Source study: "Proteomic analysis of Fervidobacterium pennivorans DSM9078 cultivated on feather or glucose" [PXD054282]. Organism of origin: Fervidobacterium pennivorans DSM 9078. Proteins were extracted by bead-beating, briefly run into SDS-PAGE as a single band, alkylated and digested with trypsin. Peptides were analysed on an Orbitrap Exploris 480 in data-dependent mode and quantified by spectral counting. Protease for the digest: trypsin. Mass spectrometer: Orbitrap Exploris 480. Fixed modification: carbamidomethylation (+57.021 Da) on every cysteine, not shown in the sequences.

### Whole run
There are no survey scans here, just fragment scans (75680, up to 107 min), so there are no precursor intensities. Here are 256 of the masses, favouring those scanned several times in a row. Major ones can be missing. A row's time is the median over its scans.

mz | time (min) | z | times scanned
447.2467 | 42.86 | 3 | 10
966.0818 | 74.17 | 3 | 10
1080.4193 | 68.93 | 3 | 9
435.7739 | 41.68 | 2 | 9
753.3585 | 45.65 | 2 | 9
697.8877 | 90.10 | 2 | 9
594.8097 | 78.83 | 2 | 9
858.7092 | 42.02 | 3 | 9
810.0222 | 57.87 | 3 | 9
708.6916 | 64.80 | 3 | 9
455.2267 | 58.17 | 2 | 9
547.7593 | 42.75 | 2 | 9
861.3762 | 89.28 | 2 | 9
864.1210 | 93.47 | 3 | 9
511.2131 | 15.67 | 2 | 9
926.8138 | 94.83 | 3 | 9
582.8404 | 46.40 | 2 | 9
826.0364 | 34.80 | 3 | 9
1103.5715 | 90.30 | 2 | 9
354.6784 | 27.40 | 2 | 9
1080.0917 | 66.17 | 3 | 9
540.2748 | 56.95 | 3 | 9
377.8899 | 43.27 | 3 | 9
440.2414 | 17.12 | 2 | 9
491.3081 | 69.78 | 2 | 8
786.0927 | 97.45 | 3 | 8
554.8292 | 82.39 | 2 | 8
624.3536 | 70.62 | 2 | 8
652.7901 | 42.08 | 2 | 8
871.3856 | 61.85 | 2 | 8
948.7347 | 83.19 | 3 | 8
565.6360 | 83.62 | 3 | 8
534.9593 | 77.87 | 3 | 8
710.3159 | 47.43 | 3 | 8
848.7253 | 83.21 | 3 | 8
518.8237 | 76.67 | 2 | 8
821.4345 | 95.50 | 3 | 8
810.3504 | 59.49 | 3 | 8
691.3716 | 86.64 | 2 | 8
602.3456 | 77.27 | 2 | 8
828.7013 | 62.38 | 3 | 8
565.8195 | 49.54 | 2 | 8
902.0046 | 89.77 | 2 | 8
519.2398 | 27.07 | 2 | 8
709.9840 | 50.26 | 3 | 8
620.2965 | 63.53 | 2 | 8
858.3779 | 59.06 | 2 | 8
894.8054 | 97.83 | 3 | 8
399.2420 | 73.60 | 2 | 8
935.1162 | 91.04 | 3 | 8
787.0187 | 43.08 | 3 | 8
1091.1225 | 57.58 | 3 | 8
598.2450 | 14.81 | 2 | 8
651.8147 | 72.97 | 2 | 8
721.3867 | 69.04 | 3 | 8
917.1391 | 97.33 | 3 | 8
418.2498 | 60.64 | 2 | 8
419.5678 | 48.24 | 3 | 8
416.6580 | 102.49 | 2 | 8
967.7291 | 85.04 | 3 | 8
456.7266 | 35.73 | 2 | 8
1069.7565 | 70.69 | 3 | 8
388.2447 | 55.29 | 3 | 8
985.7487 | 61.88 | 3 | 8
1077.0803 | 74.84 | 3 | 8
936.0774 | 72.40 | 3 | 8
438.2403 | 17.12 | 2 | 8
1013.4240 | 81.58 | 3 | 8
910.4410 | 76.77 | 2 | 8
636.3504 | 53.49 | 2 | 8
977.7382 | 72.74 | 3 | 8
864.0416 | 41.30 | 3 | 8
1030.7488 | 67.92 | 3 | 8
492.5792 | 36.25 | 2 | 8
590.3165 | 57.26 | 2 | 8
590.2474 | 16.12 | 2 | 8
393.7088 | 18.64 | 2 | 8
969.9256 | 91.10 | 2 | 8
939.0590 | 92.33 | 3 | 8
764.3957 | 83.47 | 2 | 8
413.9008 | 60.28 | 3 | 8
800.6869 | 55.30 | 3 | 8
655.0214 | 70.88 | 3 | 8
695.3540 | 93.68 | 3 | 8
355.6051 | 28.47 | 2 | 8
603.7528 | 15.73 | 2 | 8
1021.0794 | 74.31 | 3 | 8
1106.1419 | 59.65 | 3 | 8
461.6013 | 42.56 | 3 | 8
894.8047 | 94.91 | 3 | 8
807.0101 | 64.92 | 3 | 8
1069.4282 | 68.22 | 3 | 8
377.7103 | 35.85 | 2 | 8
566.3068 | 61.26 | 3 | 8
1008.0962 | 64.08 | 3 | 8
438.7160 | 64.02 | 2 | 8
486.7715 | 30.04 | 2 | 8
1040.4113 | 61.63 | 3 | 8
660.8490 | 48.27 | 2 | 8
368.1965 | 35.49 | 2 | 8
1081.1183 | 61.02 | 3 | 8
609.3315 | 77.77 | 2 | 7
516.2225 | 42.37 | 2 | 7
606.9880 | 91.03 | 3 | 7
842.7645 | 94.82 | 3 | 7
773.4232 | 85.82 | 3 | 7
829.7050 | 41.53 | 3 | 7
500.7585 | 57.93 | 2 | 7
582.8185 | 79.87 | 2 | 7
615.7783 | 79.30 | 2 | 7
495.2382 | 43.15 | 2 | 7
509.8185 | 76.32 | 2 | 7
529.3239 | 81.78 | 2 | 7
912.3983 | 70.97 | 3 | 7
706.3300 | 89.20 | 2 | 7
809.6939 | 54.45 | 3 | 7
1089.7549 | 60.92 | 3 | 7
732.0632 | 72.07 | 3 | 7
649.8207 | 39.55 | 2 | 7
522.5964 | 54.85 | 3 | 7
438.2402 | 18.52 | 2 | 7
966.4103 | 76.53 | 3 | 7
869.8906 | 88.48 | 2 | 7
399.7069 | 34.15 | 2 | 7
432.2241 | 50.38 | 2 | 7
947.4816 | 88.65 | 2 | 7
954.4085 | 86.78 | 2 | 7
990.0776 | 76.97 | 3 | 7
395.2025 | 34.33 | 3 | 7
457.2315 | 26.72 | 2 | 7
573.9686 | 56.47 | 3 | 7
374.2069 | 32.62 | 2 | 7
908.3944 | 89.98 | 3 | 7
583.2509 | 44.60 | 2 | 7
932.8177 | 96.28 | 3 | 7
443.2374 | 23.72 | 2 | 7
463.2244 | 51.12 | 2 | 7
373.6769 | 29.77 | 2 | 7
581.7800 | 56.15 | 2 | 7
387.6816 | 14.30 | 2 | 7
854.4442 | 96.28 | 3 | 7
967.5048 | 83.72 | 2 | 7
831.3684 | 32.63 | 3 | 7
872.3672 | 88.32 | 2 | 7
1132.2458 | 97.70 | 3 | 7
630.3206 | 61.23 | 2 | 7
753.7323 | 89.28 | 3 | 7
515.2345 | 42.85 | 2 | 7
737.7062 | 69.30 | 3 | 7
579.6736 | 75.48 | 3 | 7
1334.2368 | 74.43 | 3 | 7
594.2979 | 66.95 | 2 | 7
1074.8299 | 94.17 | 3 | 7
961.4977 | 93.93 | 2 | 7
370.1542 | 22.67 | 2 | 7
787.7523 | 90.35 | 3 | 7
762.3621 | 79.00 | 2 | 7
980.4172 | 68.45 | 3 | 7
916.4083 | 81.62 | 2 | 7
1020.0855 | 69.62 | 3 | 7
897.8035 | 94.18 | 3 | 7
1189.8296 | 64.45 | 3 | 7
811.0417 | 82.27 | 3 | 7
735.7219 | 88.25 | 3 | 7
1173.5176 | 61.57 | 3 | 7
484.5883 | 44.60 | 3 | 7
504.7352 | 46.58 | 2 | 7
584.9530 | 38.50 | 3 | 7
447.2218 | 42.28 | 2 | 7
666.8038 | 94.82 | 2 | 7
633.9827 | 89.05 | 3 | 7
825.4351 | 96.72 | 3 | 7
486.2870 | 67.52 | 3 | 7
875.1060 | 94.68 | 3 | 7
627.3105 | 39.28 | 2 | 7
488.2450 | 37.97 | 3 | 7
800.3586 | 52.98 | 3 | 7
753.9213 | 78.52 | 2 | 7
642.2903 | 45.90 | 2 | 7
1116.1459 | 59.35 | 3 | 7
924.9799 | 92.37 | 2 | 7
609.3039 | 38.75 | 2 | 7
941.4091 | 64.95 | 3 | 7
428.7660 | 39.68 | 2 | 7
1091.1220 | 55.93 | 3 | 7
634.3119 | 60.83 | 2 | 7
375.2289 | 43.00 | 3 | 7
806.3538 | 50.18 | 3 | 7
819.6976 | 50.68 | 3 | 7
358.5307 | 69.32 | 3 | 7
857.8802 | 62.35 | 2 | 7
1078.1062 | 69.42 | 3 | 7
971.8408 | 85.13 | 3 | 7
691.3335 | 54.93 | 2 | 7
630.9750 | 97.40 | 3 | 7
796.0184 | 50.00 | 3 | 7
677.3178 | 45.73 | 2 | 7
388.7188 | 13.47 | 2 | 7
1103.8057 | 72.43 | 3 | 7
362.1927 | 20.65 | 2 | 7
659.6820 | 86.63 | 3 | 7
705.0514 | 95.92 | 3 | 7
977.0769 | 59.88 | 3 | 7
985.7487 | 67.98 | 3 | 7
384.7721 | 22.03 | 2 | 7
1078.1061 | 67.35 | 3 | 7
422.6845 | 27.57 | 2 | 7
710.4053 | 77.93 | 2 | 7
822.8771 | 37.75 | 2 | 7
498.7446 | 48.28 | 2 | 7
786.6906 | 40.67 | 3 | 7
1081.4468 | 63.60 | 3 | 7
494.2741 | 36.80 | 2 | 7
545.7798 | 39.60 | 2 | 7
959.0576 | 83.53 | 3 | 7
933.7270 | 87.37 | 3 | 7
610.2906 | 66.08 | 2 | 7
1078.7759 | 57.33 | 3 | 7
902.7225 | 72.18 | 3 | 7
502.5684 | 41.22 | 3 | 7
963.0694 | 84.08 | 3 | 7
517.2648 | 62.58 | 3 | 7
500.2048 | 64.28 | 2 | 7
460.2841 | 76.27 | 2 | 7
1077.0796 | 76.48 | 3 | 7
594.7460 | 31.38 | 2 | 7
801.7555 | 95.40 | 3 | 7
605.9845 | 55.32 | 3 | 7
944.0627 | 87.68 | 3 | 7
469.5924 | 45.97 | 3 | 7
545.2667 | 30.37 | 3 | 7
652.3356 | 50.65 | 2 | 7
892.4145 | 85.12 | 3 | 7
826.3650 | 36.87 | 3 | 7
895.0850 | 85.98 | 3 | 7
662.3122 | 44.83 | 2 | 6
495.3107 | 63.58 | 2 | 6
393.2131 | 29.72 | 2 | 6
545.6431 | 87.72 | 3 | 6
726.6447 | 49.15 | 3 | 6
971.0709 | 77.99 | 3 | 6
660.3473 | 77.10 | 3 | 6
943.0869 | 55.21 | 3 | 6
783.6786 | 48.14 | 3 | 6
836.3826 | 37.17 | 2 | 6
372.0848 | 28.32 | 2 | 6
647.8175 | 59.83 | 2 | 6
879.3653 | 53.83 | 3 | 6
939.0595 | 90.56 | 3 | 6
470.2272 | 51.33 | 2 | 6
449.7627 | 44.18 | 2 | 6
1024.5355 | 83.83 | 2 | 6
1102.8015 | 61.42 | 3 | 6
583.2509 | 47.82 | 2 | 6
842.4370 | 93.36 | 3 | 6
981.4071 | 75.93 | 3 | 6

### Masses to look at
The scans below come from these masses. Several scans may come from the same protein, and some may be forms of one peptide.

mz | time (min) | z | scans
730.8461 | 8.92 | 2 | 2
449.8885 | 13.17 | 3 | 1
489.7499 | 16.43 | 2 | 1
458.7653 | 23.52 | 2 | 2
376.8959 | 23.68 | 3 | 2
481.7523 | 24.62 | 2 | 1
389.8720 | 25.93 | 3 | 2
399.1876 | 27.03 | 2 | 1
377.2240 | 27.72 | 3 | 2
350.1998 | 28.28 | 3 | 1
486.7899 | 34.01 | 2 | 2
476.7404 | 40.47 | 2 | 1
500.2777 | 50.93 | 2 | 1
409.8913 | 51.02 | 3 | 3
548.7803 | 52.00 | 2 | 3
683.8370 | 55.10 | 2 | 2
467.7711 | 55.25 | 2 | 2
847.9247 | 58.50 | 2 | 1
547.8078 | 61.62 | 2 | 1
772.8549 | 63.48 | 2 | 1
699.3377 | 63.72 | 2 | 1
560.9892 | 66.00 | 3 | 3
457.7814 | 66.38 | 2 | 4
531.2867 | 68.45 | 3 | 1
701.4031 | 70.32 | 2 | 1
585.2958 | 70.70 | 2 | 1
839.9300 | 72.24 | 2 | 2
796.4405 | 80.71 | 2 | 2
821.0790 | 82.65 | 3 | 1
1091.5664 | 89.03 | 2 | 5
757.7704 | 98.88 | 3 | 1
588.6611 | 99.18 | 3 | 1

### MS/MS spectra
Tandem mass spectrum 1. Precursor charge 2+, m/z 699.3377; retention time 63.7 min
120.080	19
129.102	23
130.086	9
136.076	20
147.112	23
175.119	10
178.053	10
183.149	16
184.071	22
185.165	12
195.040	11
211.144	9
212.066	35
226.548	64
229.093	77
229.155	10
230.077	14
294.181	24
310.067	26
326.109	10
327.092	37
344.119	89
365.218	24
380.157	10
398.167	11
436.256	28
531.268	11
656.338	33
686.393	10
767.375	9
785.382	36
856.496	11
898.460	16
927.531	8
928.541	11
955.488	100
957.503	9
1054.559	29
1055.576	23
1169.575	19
Sequence: NNDVGLEGYAAFK, 99%
Annotation: 147.112 is y1, 294.181 is y2, 365.218 is y3, 436.256 is y4, 656.338 is y6, 785.382 is y7, 898.460 is y8, 955.488 is y9, 1054.559 is y10, 1169.575 is y11, 229.093 is b2, 344.119 is b3, 129.102 is y1-H2O, 130.086 is y1-NH3, 767.375 is y7-H2O, 212.066 is b2-NH3, 326.109 is b3-H2O, 327.092 is b3-NH3, 230.077 is int. ND, 120.080 is imm F, 136.076 is imm Y

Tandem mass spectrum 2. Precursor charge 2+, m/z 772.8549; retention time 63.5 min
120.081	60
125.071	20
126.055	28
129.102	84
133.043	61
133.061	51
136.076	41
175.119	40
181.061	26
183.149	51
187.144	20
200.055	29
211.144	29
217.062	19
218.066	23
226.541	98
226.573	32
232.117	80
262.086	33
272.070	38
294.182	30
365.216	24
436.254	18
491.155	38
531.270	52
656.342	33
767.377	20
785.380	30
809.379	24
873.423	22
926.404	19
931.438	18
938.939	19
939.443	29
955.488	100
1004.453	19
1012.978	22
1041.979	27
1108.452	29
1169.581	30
Against scan 1, the neutral mass is about 147.03 Da heavier. Recurring here: scan 1's y2, y3, y4, y6, y7, y9 and y11. Moved by the same mass: that scan's b3 to 491.155 (b4 here).
Sequence: M(ox)NNDVGLEGYAAFK, 99%
Annotation: 294.182 is y2, 365.216 is y3, 436.254 is y4, 656.342 is y6, 785.380 is y7, 955.488 is y9, 1169.581 is y11, 262.086 is b2, 491.155 is b4, 129.102 is y1-H2O, 767.377 is y7-H2O, 120.081 is imm F, 136.076 is imm Y

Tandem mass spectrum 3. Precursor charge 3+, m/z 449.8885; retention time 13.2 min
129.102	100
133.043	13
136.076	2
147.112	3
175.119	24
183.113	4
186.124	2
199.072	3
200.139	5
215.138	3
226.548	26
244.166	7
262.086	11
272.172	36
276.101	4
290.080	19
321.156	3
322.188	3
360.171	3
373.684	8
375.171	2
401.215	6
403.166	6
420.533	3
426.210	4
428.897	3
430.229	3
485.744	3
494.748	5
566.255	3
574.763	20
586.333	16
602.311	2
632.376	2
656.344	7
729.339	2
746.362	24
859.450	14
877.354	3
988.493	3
Sequence: AKCEICGKEPR, 99%
Annotation: 175.119 is y1, 272.172 is y2, 401.215 is y3, 586.333 is y5, 746.362 is y6, 373.684 is y6++, 859.450 is y7, 430.229 is y7++, 988.493 is y8, 494.748 is y8++, 574.763 is y9++, 426.210 is y10+++, 200.139 is b2, 360.171 is b3, 729.339 is y6-NH3, 485.744 is y8-H2O++, 566.255 is y9-NH3++, 183.113 is b2-NH3, 186.124 is int. GK, 262.086 is int. CE-CO, 290.080 is int. CE, 403.166 is int. CEI, 133.043 is imm C(cam)

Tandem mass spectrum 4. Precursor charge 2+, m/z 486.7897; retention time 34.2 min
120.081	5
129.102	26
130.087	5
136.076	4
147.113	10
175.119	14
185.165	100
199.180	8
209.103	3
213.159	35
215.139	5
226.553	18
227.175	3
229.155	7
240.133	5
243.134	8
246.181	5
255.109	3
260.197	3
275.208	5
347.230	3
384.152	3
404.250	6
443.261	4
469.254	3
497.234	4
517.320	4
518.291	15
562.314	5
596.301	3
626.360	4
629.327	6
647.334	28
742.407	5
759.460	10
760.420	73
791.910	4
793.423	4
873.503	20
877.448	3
Sequence: VLLENGTVK, 99%
Annotation: 147.113 is y1, 246.181 is y2, 347.230 is y3, 404.250 is y4, 518.291 is y5, 647.334 is y6, 760.420 is y7, 873.503 is y8, 213.159 is b2, 129.102 is y1-H2O, 130.087 is y1-NH3, 229.155 is y2-NH3, 629.327 is y6-H2O, 742.407 is y7-H2O, 185.165 is a2, 199.180 is int. LL-CO, 215.139 is int. LE-CO, 227.175 is int. LL, 243.134 is int. LE

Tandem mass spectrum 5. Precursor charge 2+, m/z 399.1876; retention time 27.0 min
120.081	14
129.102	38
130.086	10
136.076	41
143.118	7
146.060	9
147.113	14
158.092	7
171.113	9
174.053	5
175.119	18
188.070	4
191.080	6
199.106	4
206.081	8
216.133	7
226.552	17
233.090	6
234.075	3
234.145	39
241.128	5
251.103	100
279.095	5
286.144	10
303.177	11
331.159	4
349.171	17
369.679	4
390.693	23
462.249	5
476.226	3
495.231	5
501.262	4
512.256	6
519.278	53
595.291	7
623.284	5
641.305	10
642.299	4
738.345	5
Sequence: DYGLDSK, 99%
Annotation: 147.113 is y1, 234.145 is y2, 349.171 is y3, 519.278 is y5, 279.095 is b2, 129.102 is y1-H2O, 130.086 is y1-NH3, 216.133 is y2-H2O, 331.159 is y3-H2O, 501.262 is y5-H2O, 251.103 is a2, 143.118 is int. GL-CO, 171.113 is int. GL, 136.076 is imm Y

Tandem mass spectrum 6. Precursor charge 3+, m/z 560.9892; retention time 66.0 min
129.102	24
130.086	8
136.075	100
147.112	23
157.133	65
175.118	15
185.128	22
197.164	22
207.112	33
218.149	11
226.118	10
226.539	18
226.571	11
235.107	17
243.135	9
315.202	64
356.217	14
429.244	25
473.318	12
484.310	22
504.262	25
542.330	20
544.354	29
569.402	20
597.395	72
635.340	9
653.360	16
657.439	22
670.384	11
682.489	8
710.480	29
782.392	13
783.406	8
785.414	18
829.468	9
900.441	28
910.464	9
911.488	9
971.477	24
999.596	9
Sequence: KIELIIADDQLNPAK, 99%
Annotation: 147.112 is y1, 218.149 is y2, 315.202 is y3, 429.244 is y4, 542.330 is y5, 670.384 is y6, 785.414 is y7, 900.441 is y8, 971.477 is y9, 484.310 is b4, 597.395 is b5, 710.480 is b6, 129.102 is y1-H2O, 130.086 is y1-NH3, 653.360 is y6-NH3, 569.402 is a5, 682.489 is a6, 157.133 is int. IA-CO, 185.128 is int. IA, 243.135 is int. IE, 356.217 is int. IEL

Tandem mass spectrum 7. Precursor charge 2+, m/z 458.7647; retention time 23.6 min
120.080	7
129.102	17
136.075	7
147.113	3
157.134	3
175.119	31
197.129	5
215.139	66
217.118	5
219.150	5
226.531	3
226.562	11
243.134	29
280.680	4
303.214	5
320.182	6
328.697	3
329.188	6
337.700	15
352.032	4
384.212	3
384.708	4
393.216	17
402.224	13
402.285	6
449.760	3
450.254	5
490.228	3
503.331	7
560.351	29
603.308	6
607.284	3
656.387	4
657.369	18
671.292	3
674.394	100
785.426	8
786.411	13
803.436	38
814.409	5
Sequence: LENGTVKR, 99%
Annotation: 175.119 is y1, 303.214 is y2, 402.285 is y3, 503.331 is y4, 560.351 is y5, 280.680 is y5++, 674.394 is y6, 337.700 is y6++, 803.436 is y7, 402.224 is y7++, 243.134 is b2, 656.387 is y6-H2O, 657.369 is y6-NH3, 328.697 is y6-H2O++, 785.426 is y7-H2O, 786.411 is y7-NH3, 393.216 is y7-H2O++, 215.139 is a2, 449.760 is precursor-H2O++, 450.254 is precursor-NH3++

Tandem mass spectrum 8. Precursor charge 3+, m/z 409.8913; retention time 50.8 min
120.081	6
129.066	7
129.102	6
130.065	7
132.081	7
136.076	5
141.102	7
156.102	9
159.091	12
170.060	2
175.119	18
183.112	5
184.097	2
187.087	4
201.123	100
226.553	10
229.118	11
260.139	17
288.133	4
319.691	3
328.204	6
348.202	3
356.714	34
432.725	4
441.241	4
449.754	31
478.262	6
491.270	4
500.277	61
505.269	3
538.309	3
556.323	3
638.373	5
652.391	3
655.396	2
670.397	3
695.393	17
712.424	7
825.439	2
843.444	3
Sequence: DITWGPNLRR, 99%
Annotation: 175.119 is y1, 655.396 is y5, 328.204 is y5++, 712.424 is y6, 356.714 is y6++, 449.754 is y7++, 500.277 is y8++, 229.118 is b2, 638.373 is y5-NH3, 319.691 is y5-NH3++, 695.393 is y6-NH3, 348.202 is y6-NH3++, 441.241 is y7-NH3++, 491.270 is y8-H2O++, 201.123 is a2, 260.139 is int. TW-CO, 288.133 is int. TW, 159.091 is imm W

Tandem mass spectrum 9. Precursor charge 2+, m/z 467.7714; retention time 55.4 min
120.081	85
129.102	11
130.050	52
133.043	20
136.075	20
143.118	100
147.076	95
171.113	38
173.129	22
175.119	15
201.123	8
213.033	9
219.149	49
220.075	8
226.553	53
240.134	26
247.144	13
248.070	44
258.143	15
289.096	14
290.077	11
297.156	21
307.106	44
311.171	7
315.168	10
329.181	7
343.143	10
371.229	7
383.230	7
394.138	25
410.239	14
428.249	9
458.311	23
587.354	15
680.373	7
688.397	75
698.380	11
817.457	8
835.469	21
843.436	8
Sequence: VFTEGLIR, 99%
Annotation: 175.119 is y1, 458.311 is y4, 587.354 is y5, 688.397 is y6, 835.469 is y7, 247.144 is b2, 817.457 is y7-H2O, 219.149 is a2, 120.081 is imm F

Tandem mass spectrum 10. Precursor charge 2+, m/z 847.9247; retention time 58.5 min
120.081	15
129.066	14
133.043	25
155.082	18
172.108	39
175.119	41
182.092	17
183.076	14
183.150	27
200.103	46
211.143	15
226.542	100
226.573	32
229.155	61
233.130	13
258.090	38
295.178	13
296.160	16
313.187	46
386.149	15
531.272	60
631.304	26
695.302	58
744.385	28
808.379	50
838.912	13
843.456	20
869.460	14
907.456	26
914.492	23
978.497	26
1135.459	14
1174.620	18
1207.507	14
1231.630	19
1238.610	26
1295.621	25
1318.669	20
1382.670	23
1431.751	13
Sequence: QALSGPYAVIGQEM(ox)SK, 99%
Annotation: 695.302 is y6, 808.379 is y7, 907.456 is y8, 978.497 is y9, 1238.610 is y11, 1295.621 is y12, 1382.670 is y13, 200.103 is b2, 313.187 is b3, 631.304 is y6-CH4SO, 744.385 is y7-CH4SO, 843.456 is y8-CH4SO, 914.492 is y9-CH4SO, 1231.630 is y12-CH4SO, 1318.669 is y13-CH4SO, 1431.751 is y14-CH4SO, 182.092 is b2-H2O, 183.076 is b2-NH3, 295.178 is b3-H2O, 296.160 is b3-NH3, 869.460 is b9-H2O, 172.108 is a2, 838.912 is precursor-H2O++, 155.082 is int. GP

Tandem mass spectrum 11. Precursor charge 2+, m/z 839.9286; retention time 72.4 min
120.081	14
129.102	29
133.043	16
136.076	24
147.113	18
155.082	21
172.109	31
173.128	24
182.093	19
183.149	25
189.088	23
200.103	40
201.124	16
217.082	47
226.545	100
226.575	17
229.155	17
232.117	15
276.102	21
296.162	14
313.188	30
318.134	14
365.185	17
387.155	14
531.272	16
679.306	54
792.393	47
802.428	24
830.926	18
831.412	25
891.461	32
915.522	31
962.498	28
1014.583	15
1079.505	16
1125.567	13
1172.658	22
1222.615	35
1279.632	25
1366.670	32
Relative to scan 10, the neutral mass is about 15.99 Da lighter. Shared peaks include that scan's b2 and b3. Moved by the same mass: that scan's y6 to 679.306, y7 to 792.393, y8 to 891.461, y9 to 962.498, y11 to 1222.615.
Sequence: QALSGPYAVIGQEMSK, 99%
Annotation: 147.113 is y1, 365.185 is y3, 679.306 is y6, 792.393 is y7, 891.461 is y8, 962.498 is y9, 1125.567 is y10, 1222.615 is y11, 1279.632 is y12, 1366.670 is y13, 200.103 is b2, 313.188 is b3, 129.102 is y1-H2O, 182.093 is b2-H2O, 296.162 is b3-NH3, 172.109 is a2, 830.926 is precursor-H2O++, 831.412 is precursor-NH3++, 155.082 is int. GP, 173.128 is int. LS-CO, 201.124 is int. LS, 136.076 is imm Y

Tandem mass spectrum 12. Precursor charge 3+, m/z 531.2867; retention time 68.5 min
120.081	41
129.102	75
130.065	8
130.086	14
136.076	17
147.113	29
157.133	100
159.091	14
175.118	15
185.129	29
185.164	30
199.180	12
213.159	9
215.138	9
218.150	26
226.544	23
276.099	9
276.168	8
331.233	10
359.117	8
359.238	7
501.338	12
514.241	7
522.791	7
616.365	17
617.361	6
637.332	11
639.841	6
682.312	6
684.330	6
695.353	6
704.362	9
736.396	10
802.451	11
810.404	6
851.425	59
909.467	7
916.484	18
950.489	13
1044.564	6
Sequence: ALESFKNWN(deam)GILAK, 99%
Annotation: 147.113 is y1, 218.150 is y2, 331.233 is y3, 501.338 is y5, 616.365 is y6, 802.451 is y7, 916.484 is y8, 1044.564 is y9, 522.791 is y9++, 639.841 is y11++, 704.362 is y12++, 185.129 is b2, 129.102 is y1-H2O, 130.086 is y1-NH3, 695.353 is y12-H2O++, 157.133 is a2, 276.168 is int. FK, 120.081 is imm F, 159.091 is imm W

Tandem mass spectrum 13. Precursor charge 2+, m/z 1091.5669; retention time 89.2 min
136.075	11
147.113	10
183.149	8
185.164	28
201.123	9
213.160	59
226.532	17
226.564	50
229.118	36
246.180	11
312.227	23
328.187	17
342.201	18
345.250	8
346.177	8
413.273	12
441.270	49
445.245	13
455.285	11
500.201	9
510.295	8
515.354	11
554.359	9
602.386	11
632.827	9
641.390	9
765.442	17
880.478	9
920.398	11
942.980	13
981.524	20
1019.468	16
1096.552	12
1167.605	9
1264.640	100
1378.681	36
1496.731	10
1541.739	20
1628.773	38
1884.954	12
Sequence: LVVEISYNPADTDYSGLVVK, 99%
Annotation: 147.113 is y1, 246.180 is y2, 345.250 is y3, 515.354 is y5, 602.386 is y6, 765.442 is y7, 880.478 is y8, 981.524 is y9, 1096.552 is y10, 1264.640 is y12, 632.827 is y12++, 1378.681 is y13, 1541.739 is y14, 1628.773 is y15, 213.160 is b2, 312.227 is b3, 441.270 is b4, 554.359 is b5, 641.390 is b6, 185.164 is a2, 413.273 is a4, 201.123 is int. IS, 229.118 is int. VE, 328.187 is int. VVE, 342.201 is int. VEI, 500.201 is int. PADTD, 136.075 is imm Y

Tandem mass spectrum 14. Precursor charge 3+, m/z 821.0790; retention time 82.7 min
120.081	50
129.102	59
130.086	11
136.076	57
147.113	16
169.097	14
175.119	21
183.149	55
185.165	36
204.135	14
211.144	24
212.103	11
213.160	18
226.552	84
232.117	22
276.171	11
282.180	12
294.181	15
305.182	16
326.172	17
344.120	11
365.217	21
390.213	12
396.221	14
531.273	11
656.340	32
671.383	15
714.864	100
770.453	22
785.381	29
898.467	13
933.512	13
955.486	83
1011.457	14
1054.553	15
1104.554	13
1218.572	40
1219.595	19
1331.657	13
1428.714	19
Relative to scan 1, the neutral mass is about 1063.55 Da heavier. Recurring here: that scan's y1, y2, y3, y6, y7, y8, y9 and y10.
Sequence: FKNPAIVYMNNDVGLEGYAAFK, 99%
Annotation: 147.113 is y1, 294.181 is y2, 365.217 is y3, 656.340 is y6, 785.381 is y7, 898.467 is y8, 955.486 is y9, 1054.553 is y10, 276.171 is b2, 390.213 is b3, 671.383 is b6, 770.453 is b7, 933.512 is b8, 129.102 is y1-H2O, 130.086 is y1-NH3, 282.180 is int. PAI, 344.120 is int. NND, 396.221 is int. NPAI, 120.081 is imm F, 136.076 is imm Y

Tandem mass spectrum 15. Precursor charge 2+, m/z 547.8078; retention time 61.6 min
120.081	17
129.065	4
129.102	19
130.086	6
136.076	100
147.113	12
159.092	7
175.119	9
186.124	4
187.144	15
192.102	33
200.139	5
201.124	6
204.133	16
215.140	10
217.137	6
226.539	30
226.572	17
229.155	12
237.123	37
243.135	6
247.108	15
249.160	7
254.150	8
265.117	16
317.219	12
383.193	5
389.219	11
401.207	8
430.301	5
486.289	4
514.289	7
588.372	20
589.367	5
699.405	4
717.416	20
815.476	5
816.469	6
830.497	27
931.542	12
Sequence: YTLEGTLIGK, 99%
Annotation: 147.113 is y1, 204.133 is y2, 317.219 is y3, 430.301 is y4, 588.372 is y6, 717.416 is y7, 830.497 is y8, 931.542 is y9, 265.117 is b2, 129.102 is y1-H2O, 130.086 is y1-NH3, 186.124 is y2-H2O, 699.405 is y7-H2O, 247.108 is b2-H2O, 237.123 is a2, 187.144 is int. TL-CO, 215.140 is int. TL, 243.135 is int. LE, 136.076 is imm Y

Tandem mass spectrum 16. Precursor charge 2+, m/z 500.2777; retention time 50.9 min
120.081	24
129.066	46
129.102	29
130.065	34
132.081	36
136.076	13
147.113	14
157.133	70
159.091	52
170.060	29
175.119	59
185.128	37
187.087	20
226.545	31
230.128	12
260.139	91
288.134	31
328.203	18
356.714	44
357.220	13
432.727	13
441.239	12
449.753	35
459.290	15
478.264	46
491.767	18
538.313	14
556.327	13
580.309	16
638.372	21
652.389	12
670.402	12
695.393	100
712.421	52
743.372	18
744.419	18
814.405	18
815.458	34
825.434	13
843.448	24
Compared with scan 8, the neutral mass is about 228.11 Da lighter. The peaks in common include that scan's y1, y5++, y6, y6++ and y7++.
Sequence: TWGPNLRR, 98%
Annotation: 175.119 is y1, 328.203 is y5++, 712.421 is y6, 356.714 is y6++, 449.753 is y7++, 288.134 is b2, 825.434 is b7, 638.372 is y5-NH3, 695.393 is y6-NH3, 441.239 is y7-NH3++, 260.139 is a2, 491.767 is precursor-NH3++, 159.091 is imm W

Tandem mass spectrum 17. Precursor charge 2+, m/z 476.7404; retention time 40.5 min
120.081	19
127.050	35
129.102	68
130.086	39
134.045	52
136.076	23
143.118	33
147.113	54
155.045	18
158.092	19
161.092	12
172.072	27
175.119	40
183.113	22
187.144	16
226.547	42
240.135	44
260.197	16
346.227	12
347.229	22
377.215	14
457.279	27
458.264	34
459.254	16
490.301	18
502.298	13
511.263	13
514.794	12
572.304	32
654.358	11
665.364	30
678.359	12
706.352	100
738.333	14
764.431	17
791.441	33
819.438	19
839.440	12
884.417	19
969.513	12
Sequence: TIRDYGLD, 35%
Annotation: 134.045 is y1, 738.333 is y6, 706.352 is b6, 819.438 is b7, 187.144 is a2, 678.359 is a6, 791.441 is a7, 136.076 is imm Y

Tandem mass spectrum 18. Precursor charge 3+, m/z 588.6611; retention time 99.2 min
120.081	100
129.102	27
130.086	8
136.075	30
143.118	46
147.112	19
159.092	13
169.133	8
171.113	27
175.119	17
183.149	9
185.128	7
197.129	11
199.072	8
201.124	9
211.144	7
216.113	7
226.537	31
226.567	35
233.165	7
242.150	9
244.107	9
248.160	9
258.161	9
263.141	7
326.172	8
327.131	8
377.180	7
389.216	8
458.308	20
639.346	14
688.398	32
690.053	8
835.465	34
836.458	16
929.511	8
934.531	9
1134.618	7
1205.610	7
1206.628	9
Compared with scan 9, the neutral mass is about 829.43 Da heavier. Recurring here: scan 9's y1, y4, y6 and y7.
Sequence: AVAGFIAAEVFTEGLIR, 99%
Annotation: 175.119 is y1, 458.308 is y4, 688.398 is y6, 835.465 is y7, 934.531 is y8, 1134.618 is y10, 171.113 is b2, 242.150 is b3, 929.511 is b10, 143.118 is a2, 185.128 is int. IA, 389.216 is int. AGFI, 120.081 is imm F

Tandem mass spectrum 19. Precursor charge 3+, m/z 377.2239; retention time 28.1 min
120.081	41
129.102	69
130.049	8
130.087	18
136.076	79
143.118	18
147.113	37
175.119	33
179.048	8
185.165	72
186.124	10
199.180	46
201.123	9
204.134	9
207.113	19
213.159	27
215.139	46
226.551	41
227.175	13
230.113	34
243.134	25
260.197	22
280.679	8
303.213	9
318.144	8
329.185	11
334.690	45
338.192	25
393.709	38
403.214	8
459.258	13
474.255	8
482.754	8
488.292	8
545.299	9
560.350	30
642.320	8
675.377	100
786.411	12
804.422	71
Sequence: VLLEDGTVKR, 99%
Annotation: 175.119 is y1, 303.213 is y2, 560.350 is y5, 280.679 is y5++, 675.377 is y6, 338.192 is y6++, 804.422 is y7, 459.258 is y8++, 213.159 is b2, 329.185 is y6-H2O++, 786.411 is y7-H2O, 393.709 is y7-H2O++, 185.165 is a2, 199.180 is int. LL-CO, 201.123 is int. TV, 215.139 is int. LE-CO, 227.175 is int. LL, 243.134 is int. LE

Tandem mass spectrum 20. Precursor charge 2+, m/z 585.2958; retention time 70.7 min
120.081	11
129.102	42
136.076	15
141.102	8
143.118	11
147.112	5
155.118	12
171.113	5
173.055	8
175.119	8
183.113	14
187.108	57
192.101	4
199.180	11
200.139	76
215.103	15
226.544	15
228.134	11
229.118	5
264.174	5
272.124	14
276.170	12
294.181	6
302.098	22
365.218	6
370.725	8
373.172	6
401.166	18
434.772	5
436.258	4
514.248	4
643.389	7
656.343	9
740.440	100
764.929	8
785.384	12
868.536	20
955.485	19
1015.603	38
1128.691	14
Relative to scan 1, the neutral mass is about 228.08 Da lighter. Shared peaks include scan 1's y1, y2, y3, y4, y6, y7 and y9.
Sequence: DVGLEGYAAFK, 99%
Annotation: 147.112 is y1, 294.181 is y2, 365.218 is y3, 436.258 is y4, 656.343 is y6, 785.384 is y7, 955.485 is y9, 215.103 is b2, 272.124 is b3, 514.248 is b5, 129.102 is y1-H2O, 276.170 is y2-H2O, 187.108 is a2, 120.081 is imm F, 136.076 is imm Y

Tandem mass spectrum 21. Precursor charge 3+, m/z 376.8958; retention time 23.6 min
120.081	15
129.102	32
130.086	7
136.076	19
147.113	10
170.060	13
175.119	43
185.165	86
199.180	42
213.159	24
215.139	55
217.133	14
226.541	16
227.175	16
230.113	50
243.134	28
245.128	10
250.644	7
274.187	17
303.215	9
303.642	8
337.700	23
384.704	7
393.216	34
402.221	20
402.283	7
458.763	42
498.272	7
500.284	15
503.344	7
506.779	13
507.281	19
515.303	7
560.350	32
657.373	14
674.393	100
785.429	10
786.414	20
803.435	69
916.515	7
Relative to scan 4, this peptide measures about 156.10 Da heavier. The peaks in common include that scan's b2. Shifted by that mass: scan 4's y1 to 303.215 (y2 here), y2 to 402.283 (y3 here), y4 to 560.350 (y5 here), y5 to 674.393 (y6 here), y6 to 803.435 (y7 here).
Sequence: VLLENGTVKR, 99%
Annotation: 175.119 is y1, 303.215 is y2, 402.283 is y3, 560.350 is y5, 674.393 is y6, 337.700 is y6++, 803.435 is y7, 402.221 is y7++, 916.515 is y8, 458.763 is y8++, 515.303 is y9++, 213.159 is b2, 657.373 is y6-NH3, 785.429 is y7-H2O, 786.414 is y7-NH3, 393.216 is y7-H2O++, 185.165 is a2, 199.180 is int. LL-CO, 215.139 is int. LE-CO, 227.175 is int. LL, 243.134 is int. LE

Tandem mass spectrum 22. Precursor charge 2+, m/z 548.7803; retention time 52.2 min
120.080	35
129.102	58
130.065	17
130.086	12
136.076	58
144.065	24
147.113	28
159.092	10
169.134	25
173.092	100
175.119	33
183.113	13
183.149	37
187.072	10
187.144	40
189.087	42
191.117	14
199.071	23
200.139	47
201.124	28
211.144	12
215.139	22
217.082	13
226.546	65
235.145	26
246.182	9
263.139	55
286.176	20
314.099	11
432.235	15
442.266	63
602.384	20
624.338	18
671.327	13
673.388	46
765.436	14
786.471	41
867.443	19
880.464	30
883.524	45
Relative to scan 13, the neutral mass is about 1085.57 Da lighter. The peaks in common include scan 13's y1, y2, y6, y7 and y8.
Sequence: DTDYSGLVVK, 99%
Annotation: 147.113 is y1, 246.182 is y2, 602.384 is y6, 765.436 is y7, 880.464 is y8, 217.082 is b2, 129.102 is y1-H2O, 130.086 is y1-NH3, 432.235 is y8-NH3++, 199.071 is b2-H2O, 314.099 is b3-H2O, 189.087 is a2, 136.076 is imm Y

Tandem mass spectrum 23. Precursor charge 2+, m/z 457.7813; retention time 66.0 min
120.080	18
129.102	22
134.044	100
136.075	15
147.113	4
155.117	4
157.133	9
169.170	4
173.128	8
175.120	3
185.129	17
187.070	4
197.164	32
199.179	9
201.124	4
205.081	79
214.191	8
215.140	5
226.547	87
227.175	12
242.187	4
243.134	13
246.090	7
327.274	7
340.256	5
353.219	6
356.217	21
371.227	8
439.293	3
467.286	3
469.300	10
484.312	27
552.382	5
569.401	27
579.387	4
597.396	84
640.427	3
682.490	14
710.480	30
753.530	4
Compared with scan 6, this peptide measures about 766.40 Da lighter. Shared peaks include that scan's b4, b5 and b6. Shifted by that mass: scan 6's y8 to 134.044 (y1 here), y9 to 205.081 (y2 here).
Sequence: KIELIIAD, 99%
Annotation: 134.044 is y1, 205.081 is y2, 242.187 is b2, 371.227 is b3, 484.312 is b4, 597.396 is b5, 710.480 is b6, 187.070 is y2-H2O, 353.219 is b3-H2O, 467.286 is b4-NH3, 579.387 is b5-H2O, 214.191 is a2, 569.401 is a5, 157.133 is int. IA-CO, 185.129 is int. IA, 199.179 is int. LI-CO, 215.140 is int. IE-CO, 227.175 is int. LI, 243.134 is int. IE, 340.256 is int. LII, 356.217 is int. IEL, 469.300 is int. IELI

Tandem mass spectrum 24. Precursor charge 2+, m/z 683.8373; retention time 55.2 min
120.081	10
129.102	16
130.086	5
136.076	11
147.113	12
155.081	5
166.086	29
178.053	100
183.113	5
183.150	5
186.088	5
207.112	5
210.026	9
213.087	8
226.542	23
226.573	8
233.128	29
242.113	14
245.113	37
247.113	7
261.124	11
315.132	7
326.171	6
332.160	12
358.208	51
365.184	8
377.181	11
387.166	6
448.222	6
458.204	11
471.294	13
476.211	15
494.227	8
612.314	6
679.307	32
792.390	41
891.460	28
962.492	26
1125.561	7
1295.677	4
Relative to scan 11, this peptide measures about 312.18 Da lighter. Shared peaks include that scan's y1, y3, y6, y7, y8, y9 and y10.
Sequence: SGPYAVIGQEMSK, 99%
Annotation: 147.113 is y1, 365.184 is y3, 494.227 is y4, 679.307 is y6, 792.390 is y7, 891.460 is y8, 962.492 is y9, 1125.561 is y10, 242.113 is b3, 476.211 is b5, 129.102 is y1-H2O, 130.086 is y1-NH3, 387.166 is b4-H2O, 458.204 is b5-H2O, 448.222 is a5, 315.132 is int. GQE, 332.160 is int. PYA, 136.076 is imm Y

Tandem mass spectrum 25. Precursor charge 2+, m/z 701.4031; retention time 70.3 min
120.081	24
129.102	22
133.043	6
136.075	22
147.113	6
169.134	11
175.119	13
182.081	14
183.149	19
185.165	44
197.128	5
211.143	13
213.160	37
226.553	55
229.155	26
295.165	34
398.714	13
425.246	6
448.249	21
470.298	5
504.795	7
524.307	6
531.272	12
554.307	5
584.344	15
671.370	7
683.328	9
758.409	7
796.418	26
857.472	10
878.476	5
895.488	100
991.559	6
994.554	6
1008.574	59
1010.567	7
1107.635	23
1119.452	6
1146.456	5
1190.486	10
Sequence: LVEKNPDVIVIY, 99%
Annotation: 182.081 is y1, 295.165 is y2, 213.160 is b2, 470.298 is b4, 584.344 is b5, 796.418 is b7, 398.714 is b7++, 895.488 is b8, 448.249 is b8++, 1008.574 is b9, 504.795 is b9++, 1107.635 is b10, 185.165 is a2, 524.307 is int. PDVIV, 136.075 is imm Y

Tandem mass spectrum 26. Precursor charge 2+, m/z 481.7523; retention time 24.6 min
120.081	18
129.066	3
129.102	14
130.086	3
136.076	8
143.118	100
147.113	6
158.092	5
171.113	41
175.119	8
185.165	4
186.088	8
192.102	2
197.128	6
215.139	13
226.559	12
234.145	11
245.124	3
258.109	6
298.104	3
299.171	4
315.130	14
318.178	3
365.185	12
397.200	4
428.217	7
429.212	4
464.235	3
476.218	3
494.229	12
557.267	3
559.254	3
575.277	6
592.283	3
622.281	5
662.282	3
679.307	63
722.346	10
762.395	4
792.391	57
Compared with scan 24, this peptide measures about 404.17 Da lighter. Recurring here: scan 24's y1, y3, y4, y6 and y7.
Sequence: AVIGQEMSK, 99%
Annotation: 147.113 is y1, 234.145 is y2, 365.185 is y3, 494.229 is y4, 622.281 is y5, 679.307 is y6, 792.391 is y7, 171.113 is b2, 129.102 is y1-H2O, 130.086 is y1-NH3, 476.218 is y4-H2O, 662.282 is y6-NH3, 143.118 is a2, 158.092 is int. GQ-CO, 186.088 is int. GQ, 258.109 is int. QE, 299.171 is int. IGQ, 315.130 is int. GQE, 428.217 is int. IGQE

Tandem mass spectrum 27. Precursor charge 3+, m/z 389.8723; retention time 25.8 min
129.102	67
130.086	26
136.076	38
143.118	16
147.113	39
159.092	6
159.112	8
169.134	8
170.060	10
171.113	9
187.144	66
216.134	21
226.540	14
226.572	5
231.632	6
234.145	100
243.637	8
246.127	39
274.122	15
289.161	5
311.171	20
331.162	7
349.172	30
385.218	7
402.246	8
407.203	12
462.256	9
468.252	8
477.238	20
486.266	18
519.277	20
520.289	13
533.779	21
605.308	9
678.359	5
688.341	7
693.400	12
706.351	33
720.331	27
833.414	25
Compared with scan 5, this peptide measures about 370.23 Da heavier. Shared peaks include that scan's y1, y2, y3 and y5.
Sequence: TIRDYGLDSK, 99%
Annotation: 147.113 is y1, 234.145 is y2, 349.172 is y3, 462.256 is y4, 231.632 is y4++, 519.277 is y5, 477.238 is y8++, 533.779 is y9++, 486.266 is b4, 243.637 is b4++, 706.351 is b6, 129.102 is y1-H2O, 130.086 is y1-NH3, 216.134 is y2-H2O, 331.162 is y3-H2O, 468.252 is b4-H2O, 688.341 is b6-H2O, 187.144 is a2, 678.359 is a6, 143.118 is int. GL-CO, 171.113 is int. GL, 385.218 is int. IRD, 136.076 is imm Y

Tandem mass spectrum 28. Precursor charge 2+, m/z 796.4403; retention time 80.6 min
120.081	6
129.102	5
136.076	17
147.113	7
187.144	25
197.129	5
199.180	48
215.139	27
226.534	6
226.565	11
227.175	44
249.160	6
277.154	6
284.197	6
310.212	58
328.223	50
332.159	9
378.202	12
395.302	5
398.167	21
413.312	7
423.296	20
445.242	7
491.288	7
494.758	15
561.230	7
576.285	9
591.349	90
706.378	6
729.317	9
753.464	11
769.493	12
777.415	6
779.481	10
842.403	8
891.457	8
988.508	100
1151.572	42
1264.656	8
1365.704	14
Sequence: IITIYPNADPSFIK, 99%
Annotation: 147.113 is y1, 591.349 is y5, 706.378 is y6, 777.415 is y7, 891.457 is y8, 988.508 is y9, 494.758 is y9++, 1151.572 is y10, 576.285 is y10++, 1264.656 is y11, 1365.704 is y12, 227.175 is b2, 328.223 is b3, 129.102 is y1-H2O, 310.212 is b3-H2O, 423.296 is b4-H2O, 199.180 is a2, 187.144 is int. IT-CO, 197.129 is int. IT-H2O, 215.139 is int. IT, 249.160 is int. IY-CO, 277.154 is int. IY, 332.159 is int. PSF, 378.202 is int. TIY, 398.167 is int. PNAD, 445.242 is int. PSFI, 491.288 is int. ITIY, 120.081 is imm F, 136.076 is imm Y

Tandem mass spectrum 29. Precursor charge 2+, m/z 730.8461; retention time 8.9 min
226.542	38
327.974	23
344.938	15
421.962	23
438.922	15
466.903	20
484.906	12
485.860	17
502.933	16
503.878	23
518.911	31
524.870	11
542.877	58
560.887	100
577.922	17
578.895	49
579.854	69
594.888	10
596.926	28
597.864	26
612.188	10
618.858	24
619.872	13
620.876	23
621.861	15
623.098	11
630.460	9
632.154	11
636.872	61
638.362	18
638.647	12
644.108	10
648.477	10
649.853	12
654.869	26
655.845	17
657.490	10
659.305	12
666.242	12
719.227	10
Sequence: no peptide assigned

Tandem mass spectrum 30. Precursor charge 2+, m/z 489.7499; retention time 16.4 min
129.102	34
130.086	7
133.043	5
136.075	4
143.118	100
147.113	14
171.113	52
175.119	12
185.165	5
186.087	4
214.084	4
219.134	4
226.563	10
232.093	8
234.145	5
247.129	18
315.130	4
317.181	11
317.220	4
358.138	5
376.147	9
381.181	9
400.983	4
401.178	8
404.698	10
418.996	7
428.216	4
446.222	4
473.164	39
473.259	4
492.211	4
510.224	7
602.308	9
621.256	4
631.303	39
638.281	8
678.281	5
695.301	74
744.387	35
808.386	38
Compared with scan 26, the neutral mass is about 16.00 Da heavier. The peaks in common include scan 26's b2, y1 and y2. Moved by the same mass: scan 26's y3 to 381.181, y4 to 510.224, y5 to 638.281, y6 to 695.301, y7 to 808.386.
Sequence: AVIGQEM(ox)SK, 99%
Annotation: 147.113 is y1, 234.145 is y2, 381.181 is y3, 510.224 is y4, 638.281 is y5, 695.301 is y6, 808.386 is y7, 404.698 is y7++, 171.113 is b2, 129.102 is y1-H2O, 130.086 is y1-NH3, 317.181 is y3-CH4SO, 446.222 is y4-CH4SO, 492.211 is y4-H2O, 621.256 is y5-NH3, 631.303 is y6-CH4SO, 678.281 is y6-NH3, 744.387 is y7-CH4SO, 143.118 is a2, 186.087 is int. GQ, 315.130 is int. GQE, 428.216 is int. IGQE

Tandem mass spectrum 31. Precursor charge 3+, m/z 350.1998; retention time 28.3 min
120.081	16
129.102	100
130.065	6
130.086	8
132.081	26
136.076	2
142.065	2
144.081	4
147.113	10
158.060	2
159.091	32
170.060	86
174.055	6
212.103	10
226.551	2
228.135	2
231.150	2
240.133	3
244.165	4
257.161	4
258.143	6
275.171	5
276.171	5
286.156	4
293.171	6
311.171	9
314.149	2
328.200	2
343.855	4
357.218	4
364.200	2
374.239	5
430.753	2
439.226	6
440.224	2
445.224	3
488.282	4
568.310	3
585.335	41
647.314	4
Sequence: WFKPNVQK selected as M+2, 99%
Annotation: 147.113 is y1, 275.171 is y2, 374.239 is y3, 488.282 is y4, 585.335 is y5, 293.171 is y5++, 357.218 is y6++, 430.753 is y7++, 129.102 is y1-H2O, 130.086 is y1-NH3, 257.161 is y2-H2O, 258.143 is y2-NH3, 568.310 is y5-NH3, 445.224 is b3-NH3, 343.855 is precursor-NH3+++, 311.171 is int. PNV, 439.226 is int. PNVQ, 120.081 is imm F, 159.091 is imm W

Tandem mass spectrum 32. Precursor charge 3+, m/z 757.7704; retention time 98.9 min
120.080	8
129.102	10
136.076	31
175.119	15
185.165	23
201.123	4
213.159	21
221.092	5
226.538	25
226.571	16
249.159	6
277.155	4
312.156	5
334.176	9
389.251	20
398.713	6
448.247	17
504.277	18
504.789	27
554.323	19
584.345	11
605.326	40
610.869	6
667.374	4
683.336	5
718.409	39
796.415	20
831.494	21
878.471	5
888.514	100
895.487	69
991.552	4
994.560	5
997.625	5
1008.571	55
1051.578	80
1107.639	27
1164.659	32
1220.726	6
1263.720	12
Against scan 25, the neutral mass is about 869.50 Da heavier. Shared peaks include scan 25's b5, b7, b7++, b8, b8++, b9, b9++ and b10. Moved by the same mass: that scan's y1 to 1051.578 (y9 here), y2 to 1164.659 (y10 here).
Sequence: LVEKNPDVIVIYGLITDTIR, 99%
Annotation: 175.119 is y1, 389.251 is y3, 504.277 is y4, 605.326 is y5, 718.409 is y6, 831.494 is y7, 888.514 is y8, 1051.578 is y9, 1164.659 is y10, 1263.720 is y11, 213.159 is b2, 584.345 is b5, 796.415 is b7, 398.713 is b7++, 895.487 is b8, 448.247 is b8++, 1008.571 is b9, 504.789 is b9++, 1107.639 is b10, 554.323 is b10++, 1220.726 is b11, 610.869 is b11++, 991.552 is b9-NH3, 185.165 is a2, 221.092 is int. YG, 249.159 is int. IY-CO, 277.155 is int. IY, 312.156 is int. PDV, 334.176 is int. IYG, 136.076 is imm Y

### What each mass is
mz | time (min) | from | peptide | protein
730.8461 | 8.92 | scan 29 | unlabelled | -
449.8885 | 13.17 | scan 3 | AKCEICGKEPR | rpmB
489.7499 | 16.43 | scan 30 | AVIGQEM(ox)SK | Amino acid/amide ABC transporter substrate-binding protein, HAAT family (H9UB69)
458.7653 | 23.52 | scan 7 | LENGTVKR | rpmB
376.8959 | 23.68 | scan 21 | VLLENGTVKR | rpmB
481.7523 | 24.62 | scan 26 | AVIGQEMSK | Amino acid/amide ABC transporter substrate-binding protein, HAAT family (H9UB69)
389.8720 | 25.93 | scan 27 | TIRDYGLDSK | Amino acid/amide ABC transporter substrate-binding protein, HAAT family (H9UB69)
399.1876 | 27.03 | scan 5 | DYGLDSK | Amino acid/amide ABC transporter substrate-binding protein, HAAT family (H9UB69)
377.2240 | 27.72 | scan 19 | VLLEDGTVKR | rpmB (or a close relative)
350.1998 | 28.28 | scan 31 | WFKPNVQK selected as M+2 | rpmB
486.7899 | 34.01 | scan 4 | VLLENGTVK | rpmB
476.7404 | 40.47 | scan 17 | TIRDYGLD (only a guess) | Amino acid/amide ABC transporter substrate-binding protein, HAAT family (H9UB69), if the peptide is right
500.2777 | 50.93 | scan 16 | TWGPNLRR | Amino acid/amide ABC transporter substrate-binding protein, HAAT family (H9UB69)
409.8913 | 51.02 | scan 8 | DITWGPNLRR | Amino acid/amide ABC transporter substrate-binding protein, HAAT family (H9UB69)
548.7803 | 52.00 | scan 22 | DTDYSGLVVK | Amino acid/amide ABC transporter substrate-binding protein, HAAT family (H9UB69)
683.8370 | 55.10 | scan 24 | SGPYAVIGQEMSK | Amino acid/amide ABC transporter substrate-binding protein, HAAT family (H9UB69)
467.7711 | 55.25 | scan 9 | VFTEGLIR | Amino acid/amide ABC transporter substrate-binding protein, HAAT family (H9UB69)
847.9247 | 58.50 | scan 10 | QALSGPYAVIGQEM(ox)SK | Amino acid/amide ABC transporter substrate-binding protein, HAAT family (H9UB69)
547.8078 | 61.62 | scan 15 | YTLEGTLIGK | Amino acid/amide ABC transporter substrate-binding protein, HAAT family (H9UB69)
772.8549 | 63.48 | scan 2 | M(ox)NNDVGLEGYAAFK | Amino acid/amide ABC transporter substrate-binding protein, HAAT family (H9UB69)
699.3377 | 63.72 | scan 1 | NNDVGLEGYAAFK | Amino acid/amide ABC transporter substrate-binding protein, HAAT family (H9UB69)
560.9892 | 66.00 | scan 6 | KIELIIADDQLNPAK | Amino acid/amide ABC transporter substrate-binding protein, HAAT family (H9UB69)
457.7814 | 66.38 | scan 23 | KIELIIAD | Amino acid/amide ABC transporter substrate-binding protein, HAAT family (H9UB69)
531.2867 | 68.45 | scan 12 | ALESFKNWN(deam)GILAK | Amino acid/amide ABC transporter substrate-binding protein, HAAT family (H9UB69)
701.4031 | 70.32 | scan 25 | LVEKNPDVIVIY | Amino acid/amide ABC transporter substrate-binding protein, HAAT family (H9UB69)
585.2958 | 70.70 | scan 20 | DVGLEGYAAFK | Amino acid/amide ABC transporter substrate-binding protein, HAAT family (H9UB69)
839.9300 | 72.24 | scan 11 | QALSGPYAVIGQEMSK | Amino acid/amide ABC transporter substrate-binding protein, HAAT family (H9UB69)
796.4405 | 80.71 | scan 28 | IITIYPNADPSFIK | Amino acid/amide ABC transporter substrate-binding protein, HAAT family (H9UB69)
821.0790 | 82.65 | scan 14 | FKNPAIVYMNNDVGLEGYAAFK | Amino acid/amide ABC transporter substrate-binding protein, HAAT family (H9UB69)
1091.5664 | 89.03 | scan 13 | LVVEISYNPADTDYSGLVVK | Amino acid/amide ABC transporter substrate-binding protein, HAAT family (H9UB69)
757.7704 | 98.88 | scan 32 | LVEKNPDVIVIYGLITDTIR | Amino acid/amide ABC transporter substrate-binding protein, HAAT family (H9UB69)
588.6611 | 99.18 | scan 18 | AVAGFIAAEVFTEGLIR | Amino acid/amide ABC transporter substrate-binding protein, HAAT family (H9UB69)

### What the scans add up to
- Scans 1, 2, 5, 6, 8, 9, 10, 11, 12, 13, 14, 15, 16, 18, 20, 22, 23, 24, 25, 26, 27, 28, 30 and 32: 22 peptides of Amino acid/amide ABC transporter substrate-binding protein, HAAT family (Ferpe_0633, H9UB69). These scans cover residues 34-49, 68-82, 147-156, 164-185, 195-234, 238-261, 310-326 and 339-362 of its 386 residues. Scan 17 may belong here too.
- Scans 3, 4, 7, 19, 21 and 31: 6 peptides of Large ribosomal subunit protein bL28 (rpmB, H9UCV9). These scans cover residues 2-12, 27-34 and 37-46 of its 73 residues. 1 of the peptides could also come from a close relative.